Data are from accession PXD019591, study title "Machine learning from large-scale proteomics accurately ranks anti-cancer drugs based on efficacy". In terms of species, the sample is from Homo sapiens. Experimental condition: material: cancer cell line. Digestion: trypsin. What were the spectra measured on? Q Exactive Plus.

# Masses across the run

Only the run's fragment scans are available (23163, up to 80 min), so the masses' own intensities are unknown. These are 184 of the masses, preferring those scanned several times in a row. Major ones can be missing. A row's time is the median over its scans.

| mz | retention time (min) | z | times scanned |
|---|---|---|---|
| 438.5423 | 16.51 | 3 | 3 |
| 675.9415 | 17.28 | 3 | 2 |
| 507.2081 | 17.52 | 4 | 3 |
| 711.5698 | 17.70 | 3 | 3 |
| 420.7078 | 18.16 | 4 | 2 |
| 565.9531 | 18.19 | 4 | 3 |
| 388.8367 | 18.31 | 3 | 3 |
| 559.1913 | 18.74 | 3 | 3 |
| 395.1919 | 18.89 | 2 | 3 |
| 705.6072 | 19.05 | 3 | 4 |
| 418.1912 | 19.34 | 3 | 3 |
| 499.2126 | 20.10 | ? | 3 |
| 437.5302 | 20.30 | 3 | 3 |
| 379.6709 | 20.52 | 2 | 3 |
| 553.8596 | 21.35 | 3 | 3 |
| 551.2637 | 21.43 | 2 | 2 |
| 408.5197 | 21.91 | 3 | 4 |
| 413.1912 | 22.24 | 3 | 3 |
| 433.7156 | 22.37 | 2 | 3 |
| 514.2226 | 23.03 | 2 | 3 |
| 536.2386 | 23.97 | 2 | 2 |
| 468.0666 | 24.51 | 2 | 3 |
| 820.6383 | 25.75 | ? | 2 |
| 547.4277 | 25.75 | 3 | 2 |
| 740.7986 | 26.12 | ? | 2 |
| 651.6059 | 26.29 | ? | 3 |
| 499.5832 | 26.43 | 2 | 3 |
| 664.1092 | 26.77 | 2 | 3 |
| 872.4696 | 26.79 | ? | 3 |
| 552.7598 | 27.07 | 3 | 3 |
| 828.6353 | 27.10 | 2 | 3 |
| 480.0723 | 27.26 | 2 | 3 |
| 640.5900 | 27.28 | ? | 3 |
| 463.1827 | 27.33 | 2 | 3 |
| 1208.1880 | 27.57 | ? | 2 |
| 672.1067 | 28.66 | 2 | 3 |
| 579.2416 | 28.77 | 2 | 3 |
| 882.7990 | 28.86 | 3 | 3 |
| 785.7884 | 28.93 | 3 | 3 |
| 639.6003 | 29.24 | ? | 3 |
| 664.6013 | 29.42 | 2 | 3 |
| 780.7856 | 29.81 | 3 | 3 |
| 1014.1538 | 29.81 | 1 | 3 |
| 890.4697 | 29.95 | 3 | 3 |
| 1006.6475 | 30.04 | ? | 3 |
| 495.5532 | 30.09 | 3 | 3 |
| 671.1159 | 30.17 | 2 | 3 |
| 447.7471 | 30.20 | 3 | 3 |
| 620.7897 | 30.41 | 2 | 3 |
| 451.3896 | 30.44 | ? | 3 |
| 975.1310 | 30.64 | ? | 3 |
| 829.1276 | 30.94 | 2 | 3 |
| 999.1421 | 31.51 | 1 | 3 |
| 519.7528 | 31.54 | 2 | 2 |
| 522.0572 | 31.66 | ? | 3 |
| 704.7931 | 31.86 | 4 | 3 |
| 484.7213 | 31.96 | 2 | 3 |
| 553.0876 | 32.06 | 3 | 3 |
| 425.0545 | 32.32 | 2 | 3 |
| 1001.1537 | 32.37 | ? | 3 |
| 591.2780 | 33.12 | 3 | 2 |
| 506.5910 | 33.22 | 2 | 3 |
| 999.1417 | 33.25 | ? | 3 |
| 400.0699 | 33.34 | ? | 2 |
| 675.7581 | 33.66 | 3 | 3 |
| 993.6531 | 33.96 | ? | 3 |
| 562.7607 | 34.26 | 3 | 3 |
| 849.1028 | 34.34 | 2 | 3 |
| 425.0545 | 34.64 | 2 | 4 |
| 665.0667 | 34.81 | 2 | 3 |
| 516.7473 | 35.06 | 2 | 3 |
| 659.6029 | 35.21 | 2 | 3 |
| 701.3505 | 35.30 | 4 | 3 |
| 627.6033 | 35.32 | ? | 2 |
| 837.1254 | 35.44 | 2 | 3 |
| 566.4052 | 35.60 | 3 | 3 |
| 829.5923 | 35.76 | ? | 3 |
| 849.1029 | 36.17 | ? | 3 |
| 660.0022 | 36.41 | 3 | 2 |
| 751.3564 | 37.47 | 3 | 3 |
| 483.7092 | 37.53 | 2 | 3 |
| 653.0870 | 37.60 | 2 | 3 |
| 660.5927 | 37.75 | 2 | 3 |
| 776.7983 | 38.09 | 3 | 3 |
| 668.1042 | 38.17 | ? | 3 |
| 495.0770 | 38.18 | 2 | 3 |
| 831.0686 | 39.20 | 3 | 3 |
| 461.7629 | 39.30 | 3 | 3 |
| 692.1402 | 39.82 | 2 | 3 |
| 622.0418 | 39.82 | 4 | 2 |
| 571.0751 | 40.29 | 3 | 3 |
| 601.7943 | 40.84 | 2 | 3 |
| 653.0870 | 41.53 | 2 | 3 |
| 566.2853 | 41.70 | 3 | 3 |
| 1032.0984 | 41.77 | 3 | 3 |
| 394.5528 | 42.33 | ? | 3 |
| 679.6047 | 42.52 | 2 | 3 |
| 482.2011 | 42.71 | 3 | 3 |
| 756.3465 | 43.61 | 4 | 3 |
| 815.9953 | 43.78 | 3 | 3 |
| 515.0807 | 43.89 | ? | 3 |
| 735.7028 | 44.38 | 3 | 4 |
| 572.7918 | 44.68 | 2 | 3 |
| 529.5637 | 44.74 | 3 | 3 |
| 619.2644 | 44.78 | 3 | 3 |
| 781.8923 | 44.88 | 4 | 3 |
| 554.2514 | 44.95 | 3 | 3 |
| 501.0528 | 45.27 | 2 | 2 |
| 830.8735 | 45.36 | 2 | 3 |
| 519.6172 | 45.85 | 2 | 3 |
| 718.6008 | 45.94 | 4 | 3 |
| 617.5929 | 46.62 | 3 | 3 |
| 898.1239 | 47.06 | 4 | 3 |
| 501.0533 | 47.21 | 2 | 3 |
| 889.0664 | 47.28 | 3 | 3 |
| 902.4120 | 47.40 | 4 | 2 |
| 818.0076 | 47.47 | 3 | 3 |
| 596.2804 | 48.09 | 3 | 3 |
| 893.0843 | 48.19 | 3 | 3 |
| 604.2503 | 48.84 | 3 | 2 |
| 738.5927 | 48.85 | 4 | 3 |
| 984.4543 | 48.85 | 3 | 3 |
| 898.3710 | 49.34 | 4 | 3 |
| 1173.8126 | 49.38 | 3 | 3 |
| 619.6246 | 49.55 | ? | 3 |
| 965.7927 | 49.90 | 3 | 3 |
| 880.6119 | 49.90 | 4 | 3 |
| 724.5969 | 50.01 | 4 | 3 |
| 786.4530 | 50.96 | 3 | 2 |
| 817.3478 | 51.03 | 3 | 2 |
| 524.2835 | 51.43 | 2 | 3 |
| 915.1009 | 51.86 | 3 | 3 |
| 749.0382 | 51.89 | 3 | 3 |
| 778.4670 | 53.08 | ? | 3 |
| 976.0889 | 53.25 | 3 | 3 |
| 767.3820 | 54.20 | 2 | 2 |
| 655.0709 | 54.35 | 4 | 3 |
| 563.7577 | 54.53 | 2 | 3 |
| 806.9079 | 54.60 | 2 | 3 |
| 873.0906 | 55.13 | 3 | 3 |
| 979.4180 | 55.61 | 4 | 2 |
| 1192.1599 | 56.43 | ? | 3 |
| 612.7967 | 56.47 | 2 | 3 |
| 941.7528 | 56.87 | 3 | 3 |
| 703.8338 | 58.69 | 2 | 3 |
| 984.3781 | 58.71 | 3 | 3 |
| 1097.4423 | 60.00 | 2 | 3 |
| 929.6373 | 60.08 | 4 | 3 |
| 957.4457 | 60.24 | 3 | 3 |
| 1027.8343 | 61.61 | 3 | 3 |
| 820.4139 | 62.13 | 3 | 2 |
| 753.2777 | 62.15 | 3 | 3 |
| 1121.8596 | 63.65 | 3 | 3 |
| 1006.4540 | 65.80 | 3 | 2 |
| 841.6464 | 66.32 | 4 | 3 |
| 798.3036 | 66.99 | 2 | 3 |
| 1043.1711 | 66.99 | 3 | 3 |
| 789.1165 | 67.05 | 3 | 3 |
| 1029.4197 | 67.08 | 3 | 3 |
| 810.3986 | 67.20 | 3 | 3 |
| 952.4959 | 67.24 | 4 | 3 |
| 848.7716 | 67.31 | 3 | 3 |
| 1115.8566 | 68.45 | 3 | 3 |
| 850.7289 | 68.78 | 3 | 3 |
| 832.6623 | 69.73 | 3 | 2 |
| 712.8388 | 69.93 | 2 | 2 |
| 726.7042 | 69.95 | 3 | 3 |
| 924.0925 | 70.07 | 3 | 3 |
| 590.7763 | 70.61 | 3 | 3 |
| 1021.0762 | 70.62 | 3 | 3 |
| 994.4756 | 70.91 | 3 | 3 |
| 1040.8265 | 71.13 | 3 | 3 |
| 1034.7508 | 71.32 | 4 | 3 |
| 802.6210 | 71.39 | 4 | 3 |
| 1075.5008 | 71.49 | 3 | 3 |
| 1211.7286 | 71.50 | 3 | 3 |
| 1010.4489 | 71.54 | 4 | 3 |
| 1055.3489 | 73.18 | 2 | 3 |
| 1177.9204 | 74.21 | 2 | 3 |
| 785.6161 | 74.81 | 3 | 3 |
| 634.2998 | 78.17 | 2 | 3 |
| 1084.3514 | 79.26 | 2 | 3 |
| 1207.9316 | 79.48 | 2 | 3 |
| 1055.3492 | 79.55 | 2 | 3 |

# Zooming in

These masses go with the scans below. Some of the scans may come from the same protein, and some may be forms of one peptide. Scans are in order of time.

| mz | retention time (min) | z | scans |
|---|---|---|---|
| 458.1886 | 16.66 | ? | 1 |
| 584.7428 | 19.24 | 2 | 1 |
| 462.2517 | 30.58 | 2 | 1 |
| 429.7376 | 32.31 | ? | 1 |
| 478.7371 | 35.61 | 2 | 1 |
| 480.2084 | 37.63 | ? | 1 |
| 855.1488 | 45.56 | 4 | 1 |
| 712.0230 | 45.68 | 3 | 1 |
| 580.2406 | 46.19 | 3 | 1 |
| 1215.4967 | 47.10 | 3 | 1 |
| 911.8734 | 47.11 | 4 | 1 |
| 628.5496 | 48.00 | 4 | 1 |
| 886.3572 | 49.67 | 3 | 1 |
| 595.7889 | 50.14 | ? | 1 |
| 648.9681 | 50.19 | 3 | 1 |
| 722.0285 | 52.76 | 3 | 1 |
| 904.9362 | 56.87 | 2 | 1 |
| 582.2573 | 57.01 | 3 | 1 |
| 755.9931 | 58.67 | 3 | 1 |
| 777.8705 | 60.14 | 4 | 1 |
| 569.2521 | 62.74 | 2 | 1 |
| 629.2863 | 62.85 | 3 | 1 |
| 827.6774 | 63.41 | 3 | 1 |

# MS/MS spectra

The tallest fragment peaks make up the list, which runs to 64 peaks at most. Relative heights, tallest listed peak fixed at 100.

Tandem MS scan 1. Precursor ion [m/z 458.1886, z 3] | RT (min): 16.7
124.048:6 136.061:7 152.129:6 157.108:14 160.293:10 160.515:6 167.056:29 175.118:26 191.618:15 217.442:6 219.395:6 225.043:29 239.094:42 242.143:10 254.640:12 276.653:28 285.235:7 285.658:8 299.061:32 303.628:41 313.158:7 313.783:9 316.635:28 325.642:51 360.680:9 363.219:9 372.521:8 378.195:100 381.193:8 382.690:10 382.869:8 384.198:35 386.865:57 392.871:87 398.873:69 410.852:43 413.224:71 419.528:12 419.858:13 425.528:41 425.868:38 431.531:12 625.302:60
Peptide: RRS(+79.97)TS(+79.97)PDHTR (confidence 90%); alternatively RRST(+79.97)S(+79.97)PDHTR (confidence 5%)
The site of the modification is ambiguous.
Fragment annotation (first sequence): 157.108 is b2(2+) | 175.118 is y1 | 191.618 is b3-H3PO4(2+) | 242.143 is b4-H3PO4(2+) | 313.158 is y5(2+) | 325.642 is b5-H3PO4(2+) | 413.224 is y3 | 425.528 is precursor-H3PO4(3+) | 625.302 is y5

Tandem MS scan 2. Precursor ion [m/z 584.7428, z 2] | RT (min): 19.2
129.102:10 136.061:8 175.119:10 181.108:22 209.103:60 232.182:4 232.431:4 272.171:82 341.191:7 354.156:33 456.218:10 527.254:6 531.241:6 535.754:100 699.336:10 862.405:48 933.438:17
Peptide: HAYKDDS(+79.97)PR (confidence 95%)
Fragment annotation: 175.119 is y1 | 181.108 is a2 | 209.103 is b2 | 272.171 is y2 | 341.191 is y3-H3PO4 | 354.156 is b3-H2O | 456.218 is y4-H3PO4 | 535.754 is precursor-H3PO4(2+) | 699.336 is y6-H3PO4 | 862.405 is y7-H3PO4 | 933.438 is y8-H3PO4

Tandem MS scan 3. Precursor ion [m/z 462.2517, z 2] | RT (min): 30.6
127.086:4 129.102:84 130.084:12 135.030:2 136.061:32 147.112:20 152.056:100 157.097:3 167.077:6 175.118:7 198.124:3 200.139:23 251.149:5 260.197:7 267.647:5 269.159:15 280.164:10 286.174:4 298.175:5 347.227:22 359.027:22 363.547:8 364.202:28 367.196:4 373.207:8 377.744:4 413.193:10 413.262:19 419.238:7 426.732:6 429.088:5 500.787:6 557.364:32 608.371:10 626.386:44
Peptide: AKS(+79.97)PISLK (confidence 90%)
Fragment annotation: 129.102 is y1-H2O | 130.084 is y1-NH3 | 147.112 is y1 | 200.139 is b2 | 260.197 is y2 | 269.159 is b3-H3PO4 | 280.164 is PIS-H2O internal | 298.175 is PIS internal | 347.227 is y3 | 377.744 is y7-H3PO4(2+) | 413.262 is precursor-H3PO4(2+) | 426.732 is y7(2+) | 557.364 is y5 | 626.386 is y6-H3PO4

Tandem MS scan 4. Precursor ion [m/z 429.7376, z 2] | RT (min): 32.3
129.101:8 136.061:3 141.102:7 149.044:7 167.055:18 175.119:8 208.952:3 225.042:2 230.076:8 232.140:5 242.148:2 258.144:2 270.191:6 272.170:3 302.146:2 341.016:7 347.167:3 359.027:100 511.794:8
Peptide: KESELPR (confidence 30%)
Fragment annotation: 175.119 is y1 | 258.144 is b2 | 272.170 is y2

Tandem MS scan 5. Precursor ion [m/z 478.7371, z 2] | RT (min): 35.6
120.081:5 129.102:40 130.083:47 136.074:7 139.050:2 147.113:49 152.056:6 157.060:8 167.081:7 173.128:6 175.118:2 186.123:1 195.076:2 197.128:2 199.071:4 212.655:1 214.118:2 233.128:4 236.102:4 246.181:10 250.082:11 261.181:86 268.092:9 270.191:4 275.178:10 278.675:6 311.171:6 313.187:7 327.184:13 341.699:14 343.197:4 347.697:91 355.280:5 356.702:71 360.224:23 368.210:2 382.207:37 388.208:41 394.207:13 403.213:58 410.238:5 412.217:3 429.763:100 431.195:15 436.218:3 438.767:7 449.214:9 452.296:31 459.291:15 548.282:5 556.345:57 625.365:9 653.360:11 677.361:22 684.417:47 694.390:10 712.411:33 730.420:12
Peptide: unknown

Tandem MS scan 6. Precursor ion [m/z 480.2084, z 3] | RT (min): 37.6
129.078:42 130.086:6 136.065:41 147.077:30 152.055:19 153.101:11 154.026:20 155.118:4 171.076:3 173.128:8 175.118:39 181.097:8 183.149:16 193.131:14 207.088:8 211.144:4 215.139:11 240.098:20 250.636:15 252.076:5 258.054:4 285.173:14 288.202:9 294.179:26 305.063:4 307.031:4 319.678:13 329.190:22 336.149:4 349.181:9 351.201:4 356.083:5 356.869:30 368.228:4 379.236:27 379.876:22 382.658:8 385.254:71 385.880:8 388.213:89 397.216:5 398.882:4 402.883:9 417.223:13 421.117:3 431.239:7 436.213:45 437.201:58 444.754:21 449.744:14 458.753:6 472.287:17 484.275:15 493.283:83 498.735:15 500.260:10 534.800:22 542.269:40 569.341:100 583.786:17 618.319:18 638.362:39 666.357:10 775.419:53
Peptide: SST(+79.97)PLHS(+79.97)PSPIR (confidence 90%); alternatively S(+79.97)STPLHS(+79.97)PSPIR (confidence 5%)
The site of the modification is ambiguous.
Fragment annotation (first sequence): 147.077 is a2 | 175.118 is y1 | 183.149 is PL-CO internal | 193.131 is y3(2+) | 211.144 is PL internal | 285.173 is y5(2+) | 288.202 is y2 | 305.063 is HS(+79.97) internal | 356.083 is b3 | 368.228 is y3-NH3 | 385.254 is y3 | 388.213 is y7-H3PO4(2+) | 437.201 is y7(2+) | 444.754 is y8-H3PO4(2+) | 472.287 is y4 | 493.283 is y9-H3PO4(2+) | 542.269 is y9(2+) | 569.341 is y5 | 583.786 is y10-H3PO4(2+) | 638.362 is y6-H3PO4 | 775.419 is y7-H3PO4

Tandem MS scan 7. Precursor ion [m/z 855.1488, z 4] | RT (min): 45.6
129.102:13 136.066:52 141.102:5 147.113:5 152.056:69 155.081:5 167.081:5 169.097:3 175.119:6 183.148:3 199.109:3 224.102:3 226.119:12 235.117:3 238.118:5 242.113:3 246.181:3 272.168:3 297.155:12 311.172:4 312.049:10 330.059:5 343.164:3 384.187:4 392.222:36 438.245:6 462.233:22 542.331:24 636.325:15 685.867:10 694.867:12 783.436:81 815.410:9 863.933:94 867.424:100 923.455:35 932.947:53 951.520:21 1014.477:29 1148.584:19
Peptide: SRPEAVSHPLNTVTEDMYTNGS(+79.97)PAPGSPAQVK (confidence 85%); alternatively SRPEAVSHPLNTVTEDMYT(+79.97)NGSPAPGSPAQVK (confidence 5%)
The site of the modification is ambiguous.
Fragment annotation (first sequence): 129.102 is y1-H2O | 141.102 is PA-CO internal | 147.113 is y1 | 155.081 is PG internal | 169.097 is PA internal | 224.102 is PGS-H2O internal | 226.119 is APG internal | 235.117 is HP internal | 242.113 is PGS internal | 246.181 is y2 | 297.155 is PAQ internal | 384.187 is SPAQ internal | 392.222 is y8(2+) | 542.331 is y5 | 636.325 is b12-H2O(2+) | 685.867 is b13-H2O(2+) | 694.867 is b13(2+) | 783.436 is y8 | 867.424 is b16(2+) | 932.947 is b17(2+) | 951.520 is y10 | 1014.477 is b18(2+)

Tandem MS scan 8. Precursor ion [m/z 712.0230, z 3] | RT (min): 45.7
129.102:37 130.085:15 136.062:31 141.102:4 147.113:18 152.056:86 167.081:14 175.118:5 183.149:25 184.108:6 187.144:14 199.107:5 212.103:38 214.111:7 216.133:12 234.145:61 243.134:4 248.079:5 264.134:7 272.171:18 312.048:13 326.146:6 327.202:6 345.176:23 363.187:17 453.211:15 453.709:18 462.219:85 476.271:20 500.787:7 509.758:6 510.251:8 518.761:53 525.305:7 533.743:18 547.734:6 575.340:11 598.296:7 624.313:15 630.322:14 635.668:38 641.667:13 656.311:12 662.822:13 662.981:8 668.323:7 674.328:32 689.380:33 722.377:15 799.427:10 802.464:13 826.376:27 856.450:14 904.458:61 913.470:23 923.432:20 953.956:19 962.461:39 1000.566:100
Peptide: LPNNSSRPST(+79.97)PTINVLESK (confidence 45%); alternatively LPNNSSRPS(+79.97)TPTINVLESK (confidence 20%); alternatively LPNNS(+79.97)SRPSTPTINVLESK (confidence 20%); alternatively LPNNSS(+79.97)RPSTPTINVLESK (confidence 15%)
The site of the modification is ambiguous.
Fragment annotation (first sequence): 129.102 is y1-H2O | 130.085 is y1-NH3 | 147.113 is y1 | 183.149 is a2 | 184.108 is PN-CO internal | 199.107 is PT internal | 212.103 is PN internal | 216.133 is y2-H2O | 234.145 is y2 | 243.134 is LE internal | 326.146 is PNN internal | 327.202 is INV internal | 345.176 is y3-H2O | 363.187 is y3 | 476.271 is y4 | 500.787 is y9(2+) | 518.761 is b10-H3PO4(2+) | 525.305 is PTINV internal | 575.340 is y5 | 656.311 is PNNSSR internal | 674.328 is y12-H2O(2+) | 689.380 is y6 | 799.427 is y15-H3PO4(2+) | 802.464 is y7 | 856.450 is y16-H3PO4(2+) | 913.470 is y17-H3PO4(2+) | 953.956 is y17-NH3(2+) | 962.461 is y17(2+) | 1000.566 is y9

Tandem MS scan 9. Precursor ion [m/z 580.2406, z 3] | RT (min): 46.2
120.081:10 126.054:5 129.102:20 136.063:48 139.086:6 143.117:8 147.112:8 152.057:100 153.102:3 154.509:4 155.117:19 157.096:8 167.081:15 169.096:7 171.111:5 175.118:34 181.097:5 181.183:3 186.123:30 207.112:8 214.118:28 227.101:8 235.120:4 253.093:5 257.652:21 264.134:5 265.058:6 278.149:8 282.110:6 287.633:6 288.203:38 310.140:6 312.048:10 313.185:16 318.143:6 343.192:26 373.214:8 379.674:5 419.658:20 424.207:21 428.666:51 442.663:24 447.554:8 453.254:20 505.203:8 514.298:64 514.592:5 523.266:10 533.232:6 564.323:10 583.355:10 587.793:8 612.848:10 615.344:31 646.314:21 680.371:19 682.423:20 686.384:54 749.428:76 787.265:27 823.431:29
Peptide: S(+79.97)PSPPDGS(+79.97)PAATPEIR (confidence 45%); alternatively S(+79.97)PS(+79.97)PPDGSPAATPEIR (confidence 40%)
The site of the modification is ambiguous.
Fragment annotation (first sequence): 167.081 is b2-H3PO4 | 175.118 is y1 | 257.652 is y4(2+) | 265.058 is b2 | 288.203 is y2 | 310.140 is PPD internal | 514.298 is y4 | 615.344 is y5 | 686.384 is y6 | 787.265 is b8-H3PO4

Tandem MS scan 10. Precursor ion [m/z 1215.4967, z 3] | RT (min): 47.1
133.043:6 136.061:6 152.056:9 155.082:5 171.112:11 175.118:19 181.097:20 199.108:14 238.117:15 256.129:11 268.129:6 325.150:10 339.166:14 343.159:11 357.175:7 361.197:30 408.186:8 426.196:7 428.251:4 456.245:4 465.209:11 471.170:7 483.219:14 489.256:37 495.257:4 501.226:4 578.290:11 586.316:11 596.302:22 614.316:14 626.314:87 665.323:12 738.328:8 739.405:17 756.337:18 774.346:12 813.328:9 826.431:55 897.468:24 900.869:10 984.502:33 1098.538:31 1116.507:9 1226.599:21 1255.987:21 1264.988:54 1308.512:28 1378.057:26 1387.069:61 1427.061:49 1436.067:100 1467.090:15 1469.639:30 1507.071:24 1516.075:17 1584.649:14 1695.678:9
Peptide: TGPTSGLC(+57.02)PSASPEEDEESEDY(+79.97)QNSASIHQWR (confidence 80%); alternatively TGPTSGLC(+57.02)PSASPEEDEES(+79.97)EDYQNSASIHQWR (confidence 15%)
The site of the modification is ambiguous.
Fragment annotation (first sequence): 133.043 is imm C(cam) | 155.082 is GP internal | 171.112 is GL internal | 175.118 is y1 | 181.097 is PT-H2O internal | 199.108 is PT internal | 238.117 is b3-H2O | 256.129 is b3 | 339.166 is b4-H2O | 343.159 is GPTS internal | 357.175 is b4 | 361.197 is y2 | 426.196 is b5-H2O | 456.245 is PTSGL internal | 471.170 is PEED internal | 483.219 is b6-H2O | 489.256 is y3 | 501.226 is b6 | 586.316 is a7 | 596.302 is b7-H2O | 614.316 is b7 | 626.314 is y4 | 739.405 is y5 | 756.337 is b8-H2O | 774.346 is b8 | 826.431 is y6 | 897.468 is y7 | 900.869 is y14(2+) | 984.502 is y8 | 1098.538 is y9 | 1116.507 is b12 | 1226.599 is y10 | 1255.987 is y20-H2O(2+) | 1264.988 is y20(2+) | 1308.512 is y21(2+) | 1427.061 is y24-H2O(2+) | 1436.067 is y24(2+) | 1469.639 is y11 | 1507.071 is y25-H2O(2+) | 1516.075 is y25(2+) | 1584.649 is y12 | 1695.678 is y13-H2O

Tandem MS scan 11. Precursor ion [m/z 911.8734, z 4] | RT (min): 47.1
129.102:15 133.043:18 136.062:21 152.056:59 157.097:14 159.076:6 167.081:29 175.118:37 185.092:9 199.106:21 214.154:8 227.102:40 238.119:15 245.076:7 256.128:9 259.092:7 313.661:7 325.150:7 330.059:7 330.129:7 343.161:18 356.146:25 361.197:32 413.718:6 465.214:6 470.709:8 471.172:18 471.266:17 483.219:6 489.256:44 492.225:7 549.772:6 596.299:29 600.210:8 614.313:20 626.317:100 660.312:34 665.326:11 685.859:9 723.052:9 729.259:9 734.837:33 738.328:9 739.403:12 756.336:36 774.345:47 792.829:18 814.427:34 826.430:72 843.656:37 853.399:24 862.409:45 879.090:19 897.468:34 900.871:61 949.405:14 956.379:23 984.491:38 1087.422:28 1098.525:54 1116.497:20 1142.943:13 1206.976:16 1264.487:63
Peptide: TGPTSGLC(+57.02)PSASPEEDEESEDY(+79.97)QNSASIHQWR (confidence 80%); alternatively TGPTSGLC(+57.02)PSASPEEDEES(+79.97)EDYQNSASIHQWR (confidence 20%)
The site of the modification is ambiguous.
Fragment annotation (first sequence): 133.043 is imm C(cam) | 157.097 is PS-CO internal | 159.076 is b2 | 167.081 is PS-H2O internal | 175.118 is y1 | 185.092 is PS internal | 199.106 is PT internal | 227.102 is PE internal | 238.119 is b3-H2O | 245.076 is ED internal | 256.128 is b3 | 259.092 is EE internal | 313.661 is y4(2+) | 343.161 is GPTS internal | 356.146 is PEE internal | 361.197 is y2 | 413.718 is y6(2+) | 471.172 is PEED internal | 483.219 is b6-H2O | 489.256 is y3 | 549.772 is y9(2+) | 596.299 is b7-H2O | 600.210 is PEEDE internal | 614.313 is b7 | 626.317 is y4 | 729.259 is PEEDEE internal | 739.403 is y5 | 756.336 is b8-H2O | 774.345 is b8 | 792.829 is y12(2+) | 826.430 is y6 | 843.656 is y20(3+) | 897.468 is y7 | 900.871 is y14(2+) | 956.379 is y15-H2O(2+) | 984.491 is y8 | 1087.422 is y17(2+) | 1116.497 is b12 | 1142.943 is y18-H2O(2+)

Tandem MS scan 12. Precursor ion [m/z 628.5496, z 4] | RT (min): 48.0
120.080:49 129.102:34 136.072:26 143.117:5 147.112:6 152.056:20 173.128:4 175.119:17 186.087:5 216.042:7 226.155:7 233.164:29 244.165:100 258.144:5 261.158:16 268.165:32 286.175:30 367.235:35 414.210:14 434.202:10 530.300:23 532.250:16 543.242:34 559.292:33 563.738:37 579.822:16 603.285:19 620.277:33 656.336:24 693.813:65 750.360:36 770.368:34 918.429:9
Peptide: RQEELNNQLFLY(+79.97)DTHQNLR (confidence 98%)
Fragment annotation: 120.080 is imm F | 175.119 is y1 | 216.042 is imm Y(ph) | 233.164 is LF-CO internal | 261.158 is LF internal | 414.210 is b3 | 434.202 is b7-NH3(2+) | 530.300 is y4 | 543.242 is b4 | 563.738 is y8(2+) | 620.277 is y9(2+) | 656.336 is b5 | 693.813 is y10(2+) | 750.360 is y11(2+) | 770.368 is b6

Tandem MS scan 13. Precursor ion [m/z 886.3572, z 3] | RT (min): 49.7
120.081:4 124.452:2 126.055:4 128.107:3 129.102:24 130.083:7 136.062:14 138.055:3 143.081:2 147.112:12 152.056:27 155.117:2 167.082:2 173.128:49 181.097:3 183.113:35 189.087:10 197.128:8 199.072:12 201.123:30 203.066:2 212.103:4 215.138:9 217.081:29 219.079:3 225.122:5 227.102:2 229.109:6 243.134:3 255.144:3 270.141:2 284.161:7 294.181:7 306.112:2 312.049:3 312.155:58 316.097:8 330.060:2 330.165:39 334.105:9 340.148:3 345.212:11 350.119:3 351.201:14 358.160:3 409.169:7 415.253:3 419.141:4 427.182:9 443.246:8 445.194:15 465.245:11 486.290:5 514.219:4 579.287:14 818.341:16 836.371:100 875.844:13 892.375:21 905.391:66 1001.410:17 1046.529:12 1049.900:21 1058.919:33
Peptide: ISELDSMMSESDNSKS(+79.97)PC(+57.02)NNGFK (confidence 95%)
Fragment annotation: 120.081 is imm F | 129.102 is y1-H2O | 147.112 is y1 | 173.128 is a2 | 183.113 is b2-H2O | 189.087 is SE-CO internal | 199.072 is SE-H2O internal | 201.123 is b2 | 203.066 is DS internal | 215.138 is EL-CO internal | 217.081 is SE internal | 219.079 is SM internal | 225.122 is EL-H2O internal | 243.134 is EL internal | 294.181 is y2 | 312.155 is b3-H2O | 316.097 is DSM-H2O internal | 330.165 is b3 | 334.105 is DSM internal | 340.148 is ELD-H2O internal | 350.119 is SMM internal | 351.201 is y3 | 358.160 is ELD internal | 415.253 is a4 | 419.141 is SESD internal | 443.246 is b4 | 445.194 is SELD internal | 465.245 is y4 | 579.287 is y5 | 836.371 is y7 | 875.844 is y15(2+) | 892.375 is y16-H3PO4(2+) | 905.391 is y8-H3PO4 | 1001.410 is y18-H3PO4(2+) | 1058.919 is y19-H3PO4(2+)

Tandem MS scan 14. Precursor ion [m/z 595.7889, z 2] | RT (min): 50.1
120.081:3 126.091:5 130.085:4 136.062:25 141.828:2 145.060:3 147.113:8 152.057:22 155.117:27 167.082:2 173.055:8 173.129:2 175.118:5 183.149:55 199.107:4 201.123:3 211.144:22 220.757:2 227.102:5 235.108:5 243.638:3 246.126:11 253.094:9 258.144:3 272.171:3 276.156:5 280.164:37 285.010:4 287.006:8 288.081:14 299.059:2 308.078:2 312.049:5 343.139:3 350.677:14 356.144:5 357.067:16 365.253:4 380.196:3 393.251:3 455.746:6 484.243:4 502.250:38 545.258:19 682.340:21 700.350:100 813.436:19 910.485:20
Peptide: S(+79.97)LPLPTPEEK (confidence 99%)
Fragment annotation: 130.085 is y1-NH3 | 147.113 is y1 | 183.149 is LP-CO internal | 199.107 is PT internal | 211.144 is LP internal | 227.102 is PE internal | 253.094 is a2 | 258.144 is y2-H2O | 276.156 is y2 | 280.164 is b3-H3PO4 | 350.677 is y6(2+) | 356.144 is PEE internal | 393.251 is b4-H3PO4 | 455.746 is y8(2+) | 484.243 is y4-H2O | 502.250 is y4 | 682.340 is y6-H2O | 700.350 is y6 | 813.436 is y7 | 910.485 is y8

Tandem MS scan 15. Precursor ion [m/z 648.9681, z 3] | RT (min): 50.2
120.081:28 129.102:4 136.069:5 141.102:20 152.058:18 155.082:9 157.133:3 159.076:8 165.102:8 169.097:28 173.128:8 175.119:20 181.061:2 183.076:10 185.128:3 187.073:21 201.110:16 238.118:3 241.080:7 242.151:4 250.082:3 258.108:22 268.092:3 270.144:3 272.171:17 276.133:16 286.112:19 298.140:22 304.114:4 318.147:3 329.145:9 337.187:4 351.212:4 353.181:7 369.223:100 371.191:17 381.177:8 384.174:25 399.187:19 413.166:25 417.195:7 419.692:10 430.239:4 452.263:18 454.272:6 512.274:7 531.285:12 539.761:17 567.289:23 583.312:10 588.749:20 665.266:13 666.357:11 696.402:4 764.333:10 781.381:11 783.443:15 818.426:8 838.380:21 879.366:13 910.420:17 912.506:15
Peptide: ESSIIAPAPAEDVDT(+79.97)PPR (confidence 99%)
Fragment annotation: 141.102 is AP-CO internal | 157.133 is IA-CO internal | 169.097 is AP internal | 175.119 is y1 | 185.128 is IA internal | 272.171 is y2 | 298.140 is PAE internal | 304.114 is b3 | 337.187 is APAP internal | 351.212 is y3-H2O | 369.223 is y3 | 399.187 is b4-H2O | 413.166 is PAED internal | 417.195 is b4 | 452.263 is y4-H3PO4 | 512.274 is b5-H2O | 539.761 is y10-H3PO4(2+) | 567.289 is y5-H3PO4 | 583.312 is b6-H2O | 588.749 is y10(2+) | 665.266 is y5 | 666.357 is y6-H3PO4 | 764.333 is y6 | 781.381 is y7-H3PO4 | 879.366 is y7 | 910.420 is y8-H3PO4

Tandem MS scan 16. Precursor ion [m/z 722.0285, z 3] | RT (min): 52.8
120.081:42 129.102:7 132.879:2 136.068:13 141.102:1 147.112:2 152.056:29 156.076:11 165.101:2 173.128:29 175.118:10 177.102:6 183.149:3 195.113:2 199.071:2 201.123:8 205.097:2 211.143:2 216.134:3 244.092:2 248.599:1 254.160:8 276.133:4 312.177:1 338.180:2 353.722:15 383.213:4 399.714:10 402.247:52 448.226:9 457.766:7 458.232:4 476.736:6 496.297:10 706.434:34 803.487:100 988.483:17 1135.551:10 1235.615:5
Peptide: RPVTS(+79.97)SSFSGFQPPLLAHR (confidence 20%); alternatively RPVTSSS(+79.97)FSGFQPPLLAHR (confidence 20%); alternatively RPVTSS(+79.97)SFSGFQPPLLAHR (confidence 20%); alternatively RPVTSSSFS(+79.97)GFQPPLLAHR (confidence 15%)
The site of the modification is ambiguous.
Fragment annotation (first sequence): 120.081 is imm F | 173.128 is VT-CO internal | 175.118 is y1 | 177.102 is GF-CO internal | 183.149 is PL-CO internal | 195.113 is PP internal | 201.123 is VT internal | 205.097 is GF internal | 211.143 is PL internal | 254.160 is b2 | 276.133 is FQ internal | 312.177 is y2 | 353.722 is y6(2+) | 383.213 is y3 | 402.247 is y7(2+) | 457.766 is y8-NH3(2+) | 496.297 is y4 | 706.434 is y6 | 803.487 is y7 | 988.483 is b10-H3PO4 | 1135.551 is b11-H3PO4

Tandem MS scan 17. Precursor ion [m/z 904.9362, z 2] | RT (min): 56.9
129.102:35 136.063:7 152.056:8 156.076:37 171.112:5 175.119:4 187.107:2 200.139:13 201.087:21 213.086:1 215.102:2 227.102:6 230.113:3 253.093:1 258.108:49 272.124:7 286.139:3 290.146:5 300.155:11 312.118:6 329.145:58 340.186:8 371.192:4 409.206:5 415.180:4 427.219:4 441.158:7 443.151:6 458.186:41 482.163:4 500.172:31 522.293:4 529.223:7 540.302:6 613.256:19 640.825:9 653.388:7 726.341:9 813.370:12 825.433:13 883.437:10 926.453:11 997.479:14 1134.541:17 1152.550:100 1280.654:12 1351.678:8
Peptide: (+43.01)-DVAEAKPELSLLGDGDH (confidence 90%)
Fragment annotation: 156.076 is y1 | 171.112 is VA internal | 200.139 is AK internal | 201.087 is AE internal | 227.102 is PE internal | 230.113 is a2 | 253.093 is y2-H2O | 258.108 is b2 | 272.124 is AEA internal | 286.139 is LGD internal | 300.155 is VAE internal | 329.145 is b3 | 340.186 is PEL internal | 371.192 is VAEA internal | 427.219 is PELS internal | 443.151 is y4 | 458.186 is b4 | 482.163 is y5-H2O | 500.172 is y5 | 529.223 is b5 | 540.302 is PELSL internal | 613.256 is y6 | 640.825 is y12(2+) | 653.388 is PELSLL internal | 726.341 is y7 | 813.370 is y8 | 926.453 is y9 | 1134.541 is y11-H2O | 1152.550 is y11 | 1280.654 is y12 | 1351.678 is y13

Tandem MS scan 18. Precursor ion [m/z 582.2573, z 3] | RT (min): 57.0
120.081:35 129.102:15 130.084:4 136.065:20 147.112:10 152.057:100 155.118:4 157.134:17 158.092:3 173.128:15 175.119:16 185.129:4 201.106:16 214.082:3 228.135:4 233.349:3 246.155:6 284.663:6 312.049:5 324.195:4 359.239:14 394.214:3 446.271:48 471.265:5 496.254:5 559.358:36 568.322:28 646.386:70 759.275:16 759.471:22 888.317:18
Peptide: S(+79.97)GSESEEAELSLSLAR (confidence 35%); alternatively SGS(+79.97)ESEEAELSLSLAR (confidence 35%); alternatively SGSES(+79.97)EEAELSLSLAR (confidence 30%)
The site of the modification is ambiguous.
Fragment annotation (first sequence): 157.134 is LA-CO internal | 158.092 is y1-NH3 | 175.119 is y1 | 185.129 is LA internal | 214.082 is b3-H3PO4 | 246.155 is y2 | 359.239 is y3 | 446.271 is y4 | 559.358 is y5 | 646.386 is y6 | 759.275 is b8-H3PO4 | 759.471 is y7 | 888.317 is b9-H3PO4

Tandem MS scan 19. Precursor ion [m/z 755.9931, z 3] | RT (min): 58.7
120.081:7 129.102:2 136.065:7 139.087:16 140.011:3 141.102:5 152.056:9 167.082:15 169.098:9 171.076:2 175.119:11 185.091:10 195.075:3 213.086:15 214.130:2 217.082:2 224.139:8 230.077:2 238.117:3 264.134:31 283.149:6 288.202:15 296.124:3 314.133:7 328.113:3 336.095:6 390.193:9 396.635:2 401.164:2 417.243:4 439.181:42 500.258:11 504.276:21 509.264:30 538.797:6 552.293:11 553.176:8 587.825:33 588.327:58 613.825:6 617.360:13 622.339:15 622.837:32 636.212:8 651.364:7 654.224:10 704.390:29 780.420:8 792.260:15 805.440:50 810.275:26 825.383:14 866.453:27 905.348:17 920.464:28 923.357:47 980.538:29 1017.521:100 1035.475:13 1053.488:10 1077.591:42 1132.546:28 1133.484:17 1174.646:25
Peptide: RGS(+79.97)GDTSS(+79.97)LIDPDTSLSELR (confidence 60%); alternatively RGS(+79.97)GDTS(+79.97)SLIDPDTSLSELR (confidence 35%)
The site of the modification is ambiguous.
Fragment annotation (first sequence): 175.119 is y1 | 185.091 is DP-CO internal | 213.086 is DP internal | 214.130 is b2 | 217.082 is DT internal | 283.149 is b3-H3PO4 | 288.202 is y2 | 296.124 is PDT-H2O internal | 314.133 is PDT internal | 328.113 is DPD internal | 401.164 is PDTS internal | 417.243 is y3 | 500.258 is y9-H2O(2+) | 504.276 is y4 | 509.264 is y9(2+) | 553.176 is b5 | 617.360 is y5 | 636.212 is b6-H2O | 654.224 is b6 | 704.390 is y6 | 805.440 is y7 | 810.275 is b8-H3PO4 | 920.464 is y8 | 923.357 is b9-H3PO4 | 1017.521 is y9 | 1132.546 is y10 | 1133.484 is precursor(2+)

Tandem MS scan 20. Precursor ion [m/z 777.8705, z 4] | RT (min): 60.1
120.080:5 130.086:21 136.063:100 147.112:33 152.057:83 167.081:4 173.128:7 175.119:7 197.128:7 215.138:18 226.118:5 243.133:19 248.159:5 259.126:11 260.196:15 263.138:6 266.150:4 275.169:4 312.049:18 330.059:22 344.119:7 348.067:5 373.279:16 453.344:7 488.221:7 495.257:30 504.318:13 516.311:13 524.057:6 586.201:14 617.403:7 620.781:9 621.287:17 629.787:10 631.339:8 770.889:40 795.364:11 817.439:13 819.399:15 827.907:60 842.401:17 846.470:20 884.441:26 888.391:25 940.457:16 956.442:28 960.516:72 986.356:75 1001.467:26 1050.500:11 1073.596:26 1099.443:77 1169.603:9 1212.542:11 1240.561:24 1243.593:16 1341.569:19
Peptide: (-17.03)-QGS(+79.97)LHVGDEILEINGTNVTNHSVDQLQK (confidence 99%)
Fragment annotation: 130.086 is y1-NH3 | 147.112 is y1 | 215.138 is EI-CO internal | 243.133 is EI internal | 275.169 is y2 | 488.221 is b5-H3PO4 | 495.257 is y13(3+) | 516.311 is y4 | 586.201 is b5 | 631.339 is y5 | 770.889 is y14(2+) | 817.439 is y7 | 819.399 is y15-NH3(2+) | 827.907 is y15(2+) | 884.441 is y16(2+) | 888.391 is b9-H3PO4 | 940.457 is y17-NH3(2+) | 986.356 is b9 | 1001.467 is b10-H3PO4 | 1099.443 is b10 | 1169.603 is y10 | 1212.542 is b11 | 1243.593 is b12-H3PO4 | 1341.569 is b12

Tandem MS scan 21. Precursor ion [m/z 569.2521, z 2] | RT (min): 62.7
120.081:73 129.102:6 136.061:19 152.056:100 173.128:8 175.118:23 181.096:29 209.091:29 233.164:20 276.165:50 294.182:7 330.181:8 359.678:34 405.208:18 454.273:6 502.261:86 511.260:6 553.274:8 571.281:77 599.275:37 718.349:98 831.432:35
Peptide: (-17.03)-QPLFS(+79.97)PETR (confidence 99%)
Fragment annotation: 120.081 is imm F | 175.118 is y1 | 181.096 is a2 | 209.091 is b2 | 276.165 is y2 | 294.182 is a3 | 359.678 is y6-H3PO4(2+) | 405.208 is y3 | 502.261 is y4 | 571.281 is y5-H3PO4 | 718.349 is y6-H3PO4 | 831.432 is y7-H3PO4

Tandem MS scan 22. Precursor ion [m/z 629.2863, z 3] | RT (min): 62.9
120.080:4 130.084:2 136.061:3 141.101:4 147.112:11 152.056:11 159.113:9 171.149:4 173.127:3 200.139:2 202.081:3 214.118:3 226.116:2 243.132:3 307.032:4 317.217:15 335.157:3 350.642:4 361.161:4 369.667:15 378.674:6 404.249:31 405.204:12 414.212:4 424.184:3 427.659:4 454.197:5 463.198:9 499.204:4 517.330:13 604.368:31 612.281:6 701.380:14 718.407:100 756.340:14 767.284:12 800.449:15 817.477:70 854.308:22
Peptide: SS(+79.97)PHGS(+79.97)LGSVVNSLSGLK (confidence 40%); alternatively S(+79.97)S(+79.97)PHGSLGSVVNSLSGLK (confidence 15%); alternatively SS(+79.97)PHGSLGS(+79.97)VVNSLSGLK (confidence 15%); alternatively S(+79.97)SPHGS(+79.97)LGSVVNSLSGLK (confidence 10%)
The site of the modification is ambiguous.
Fragment annotation (first sequence): 130.084 is y1-NH3 | 147.112 is y1 | 159.113 is y3(2+) | 202.081 is NS internal | 214.118 is VN internal | 317.217 is y3 | 404.249 is y4 | 517.330 is y5 | 604.368 is y6 | 701.380 is y7-NH3 | 718.407 is y7 | 800.449 is y8-NH3 | 817.477 is y8

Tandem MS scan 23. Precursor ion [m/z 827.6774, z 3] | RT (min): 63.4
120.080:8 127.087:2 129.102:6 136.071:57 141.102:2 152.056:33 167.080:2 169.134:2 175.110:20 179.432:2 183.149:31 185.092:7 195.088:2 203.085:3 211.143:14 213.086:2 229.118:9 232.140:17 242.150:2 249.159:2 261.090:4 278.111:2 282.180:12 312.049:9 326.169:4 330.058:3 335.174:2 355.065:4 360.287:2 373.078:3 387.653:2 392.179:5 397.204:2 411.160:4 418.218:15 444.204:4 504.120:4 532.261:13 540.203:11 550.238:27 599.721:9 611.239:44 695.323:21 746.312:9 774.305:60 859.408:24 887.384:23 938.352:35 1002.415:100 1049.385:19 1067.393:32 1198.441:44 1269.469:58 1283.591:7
Peptide: HGSEEAYIDPIAMEY(+79.97)YNWGR (confidence 98%)
Fragment annotation: 183.149 is PI-CO internal | 185.092 is DP-CO internal | 195.088 is b2 | 203.085 is AM internal | 211.143 is PI internal | 213.086 is DP internal | 229.118 is ID internal | 232.140 is y2 | 261.090 is ME internal | 278.111 is YN internal | 282.180 is PIA internal | 326.169 is IDP internal | 355.065 is EY(+79.97)-H2O internal | 373.078 is EY(+79.97) internal | 387.653 is b7(2+) | 392.179 is YID internal | 397.204 is DPIA internal | 411.160 is b4 | 418.218 is y3 | 504.120 is MEY(+79.97) internal | 532.261 is y4 | 540.203 is b5 | 550.238 is b10(2+) | 599.721 is y8(2+) | 611.239 is b6 | 695.323 is y5 | 746.312 is a7 | 774.305 is b7 | 887.384 is b8 | 938.352 is y6 | 1002.415 is b9 | 1049.385 is y7-H2O | 1067.393 is y7 | 1198.441 is y8 | 1269.469 is y9 | 1283.591 is b12

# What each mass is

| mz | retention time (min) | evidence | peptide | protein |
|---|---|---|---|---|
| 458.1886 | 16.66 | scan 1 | RRS(+79.97)TS(+79.97)PDHTR (site uncertain) | AKAP17A |
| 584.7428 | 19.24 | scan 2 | HAYKDDS(+79.97)PR | AKAP17A |
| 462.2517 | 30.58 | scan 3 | AKS(+79.97)PISLK | - |
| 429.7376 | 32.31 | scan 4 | KESELPR (only a guess) | POLDIP3, if the peptide is right |
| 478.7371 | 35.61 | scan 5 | unlabelled | - |
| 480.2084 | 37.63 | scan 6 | SST(+79.97)PLHS(+79.97)PSPIR (site uncertain) | BAG3 |
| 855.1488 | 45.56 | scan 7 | SRPEAVSHPLNTVTEDMYTNGS(+79.97)PAPGSPAQVK (site uncertain) | MPP1 |
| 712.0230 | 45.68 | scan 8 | LPNNSSRPST(+79.97)PTINVLESK (site uncertain) | EZH2 |
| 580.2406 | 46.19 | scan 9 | S(+79.97)PSPPDGS(+79.97)PAATPEIR (site uncertain) | BIN1 |
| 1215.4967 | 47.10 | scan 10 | TGPTSGLC(+57.02)PSASPEEDEESEDY(+79.97)QNSASIHQWR (site uncertain) | LAT2 |
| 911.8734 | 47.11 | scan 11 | TGPTSGLC(+57.02)PSASPEEDEESEDY(+79.97)QNSASIHQWR (site uncertain) | LAT2 |
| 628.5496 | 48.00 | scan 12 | RQEELNNQLFLY(+79.97)DTHQNLR | PLCG2 |
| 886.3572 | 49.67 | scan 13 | ISELDSMMSESDNSKS(+79.97)PC(+57.02)NNGFK | OBI1 |
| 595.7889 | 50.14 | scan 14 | S(+79.97)LPLPTPEEK | NHSL1 |
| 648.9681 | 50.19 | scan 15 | ESSIIAPAPAEDVDT(+79.97)PPR | EZH2 |
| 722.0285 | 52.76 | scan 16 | RPVTS(+79.97)SSFSGFQPPLLAHR (site uncertain) | DEF6 |
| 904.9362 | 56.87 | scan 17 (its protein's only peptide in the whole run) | (+43.01)-DVAEAKPELSLLGDGDH | IAH1 (rests on one peptide) |
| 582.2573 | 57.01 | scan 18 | S(+79.97)GSESEEAELSLSLAR (site uncertain) | LYSMD2 |
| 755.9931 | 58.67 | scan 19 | RGS(+79.97)GDTSS(+79.97)LIDPDTSLSELR (site uncertain) | LRRFIP2 |
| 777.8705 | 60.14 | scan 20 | (-17.03)-QGS(+79.97)LHVGDEILEINGTNVTNHSVDQLQK | MPP1 |
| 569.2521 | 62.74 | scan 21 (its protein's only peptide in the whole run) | (-17.03)-QPLFS(+79.97)PETR | FAM110A (rests on one peptide) |
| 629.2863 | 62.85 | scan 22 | SS(+79.97)PHGS(+79.97)LGSVVNSLSGLK (only a guess) | DENND4C, if the peptide is right |
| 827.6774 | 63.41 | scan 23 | HGSEEAYIDPIAMEY(+79.97)YNWGR | LAT2 |

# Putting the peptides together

- Scans 1 and 2: 2 peptides of A-kinase anchor protein 17A (AKAP17A, Q02040). These scans cover residues 627-645 of its 695 residues.
- Scans 7 and 20: 2 peptides of 55 kDa erythrocyte membrane protein (MPP1, Q00013). These scans cover residues 31-62 and 108-135 of its 466 residues.
- Scans 8 and 15: 2 peptides of Histone-lysine N-methyltransferase EZH2 (EZH2, Q15910). These scans cover residues 358-376 and 473-490 of its 746 residues.
- Scans 10, 11 and 23: 2 peptides of Linker for activation of T-cells family member 2 (LAT2, Q9GZY6). These scans cover residues 104-123 and 172-203 of its 243 residues.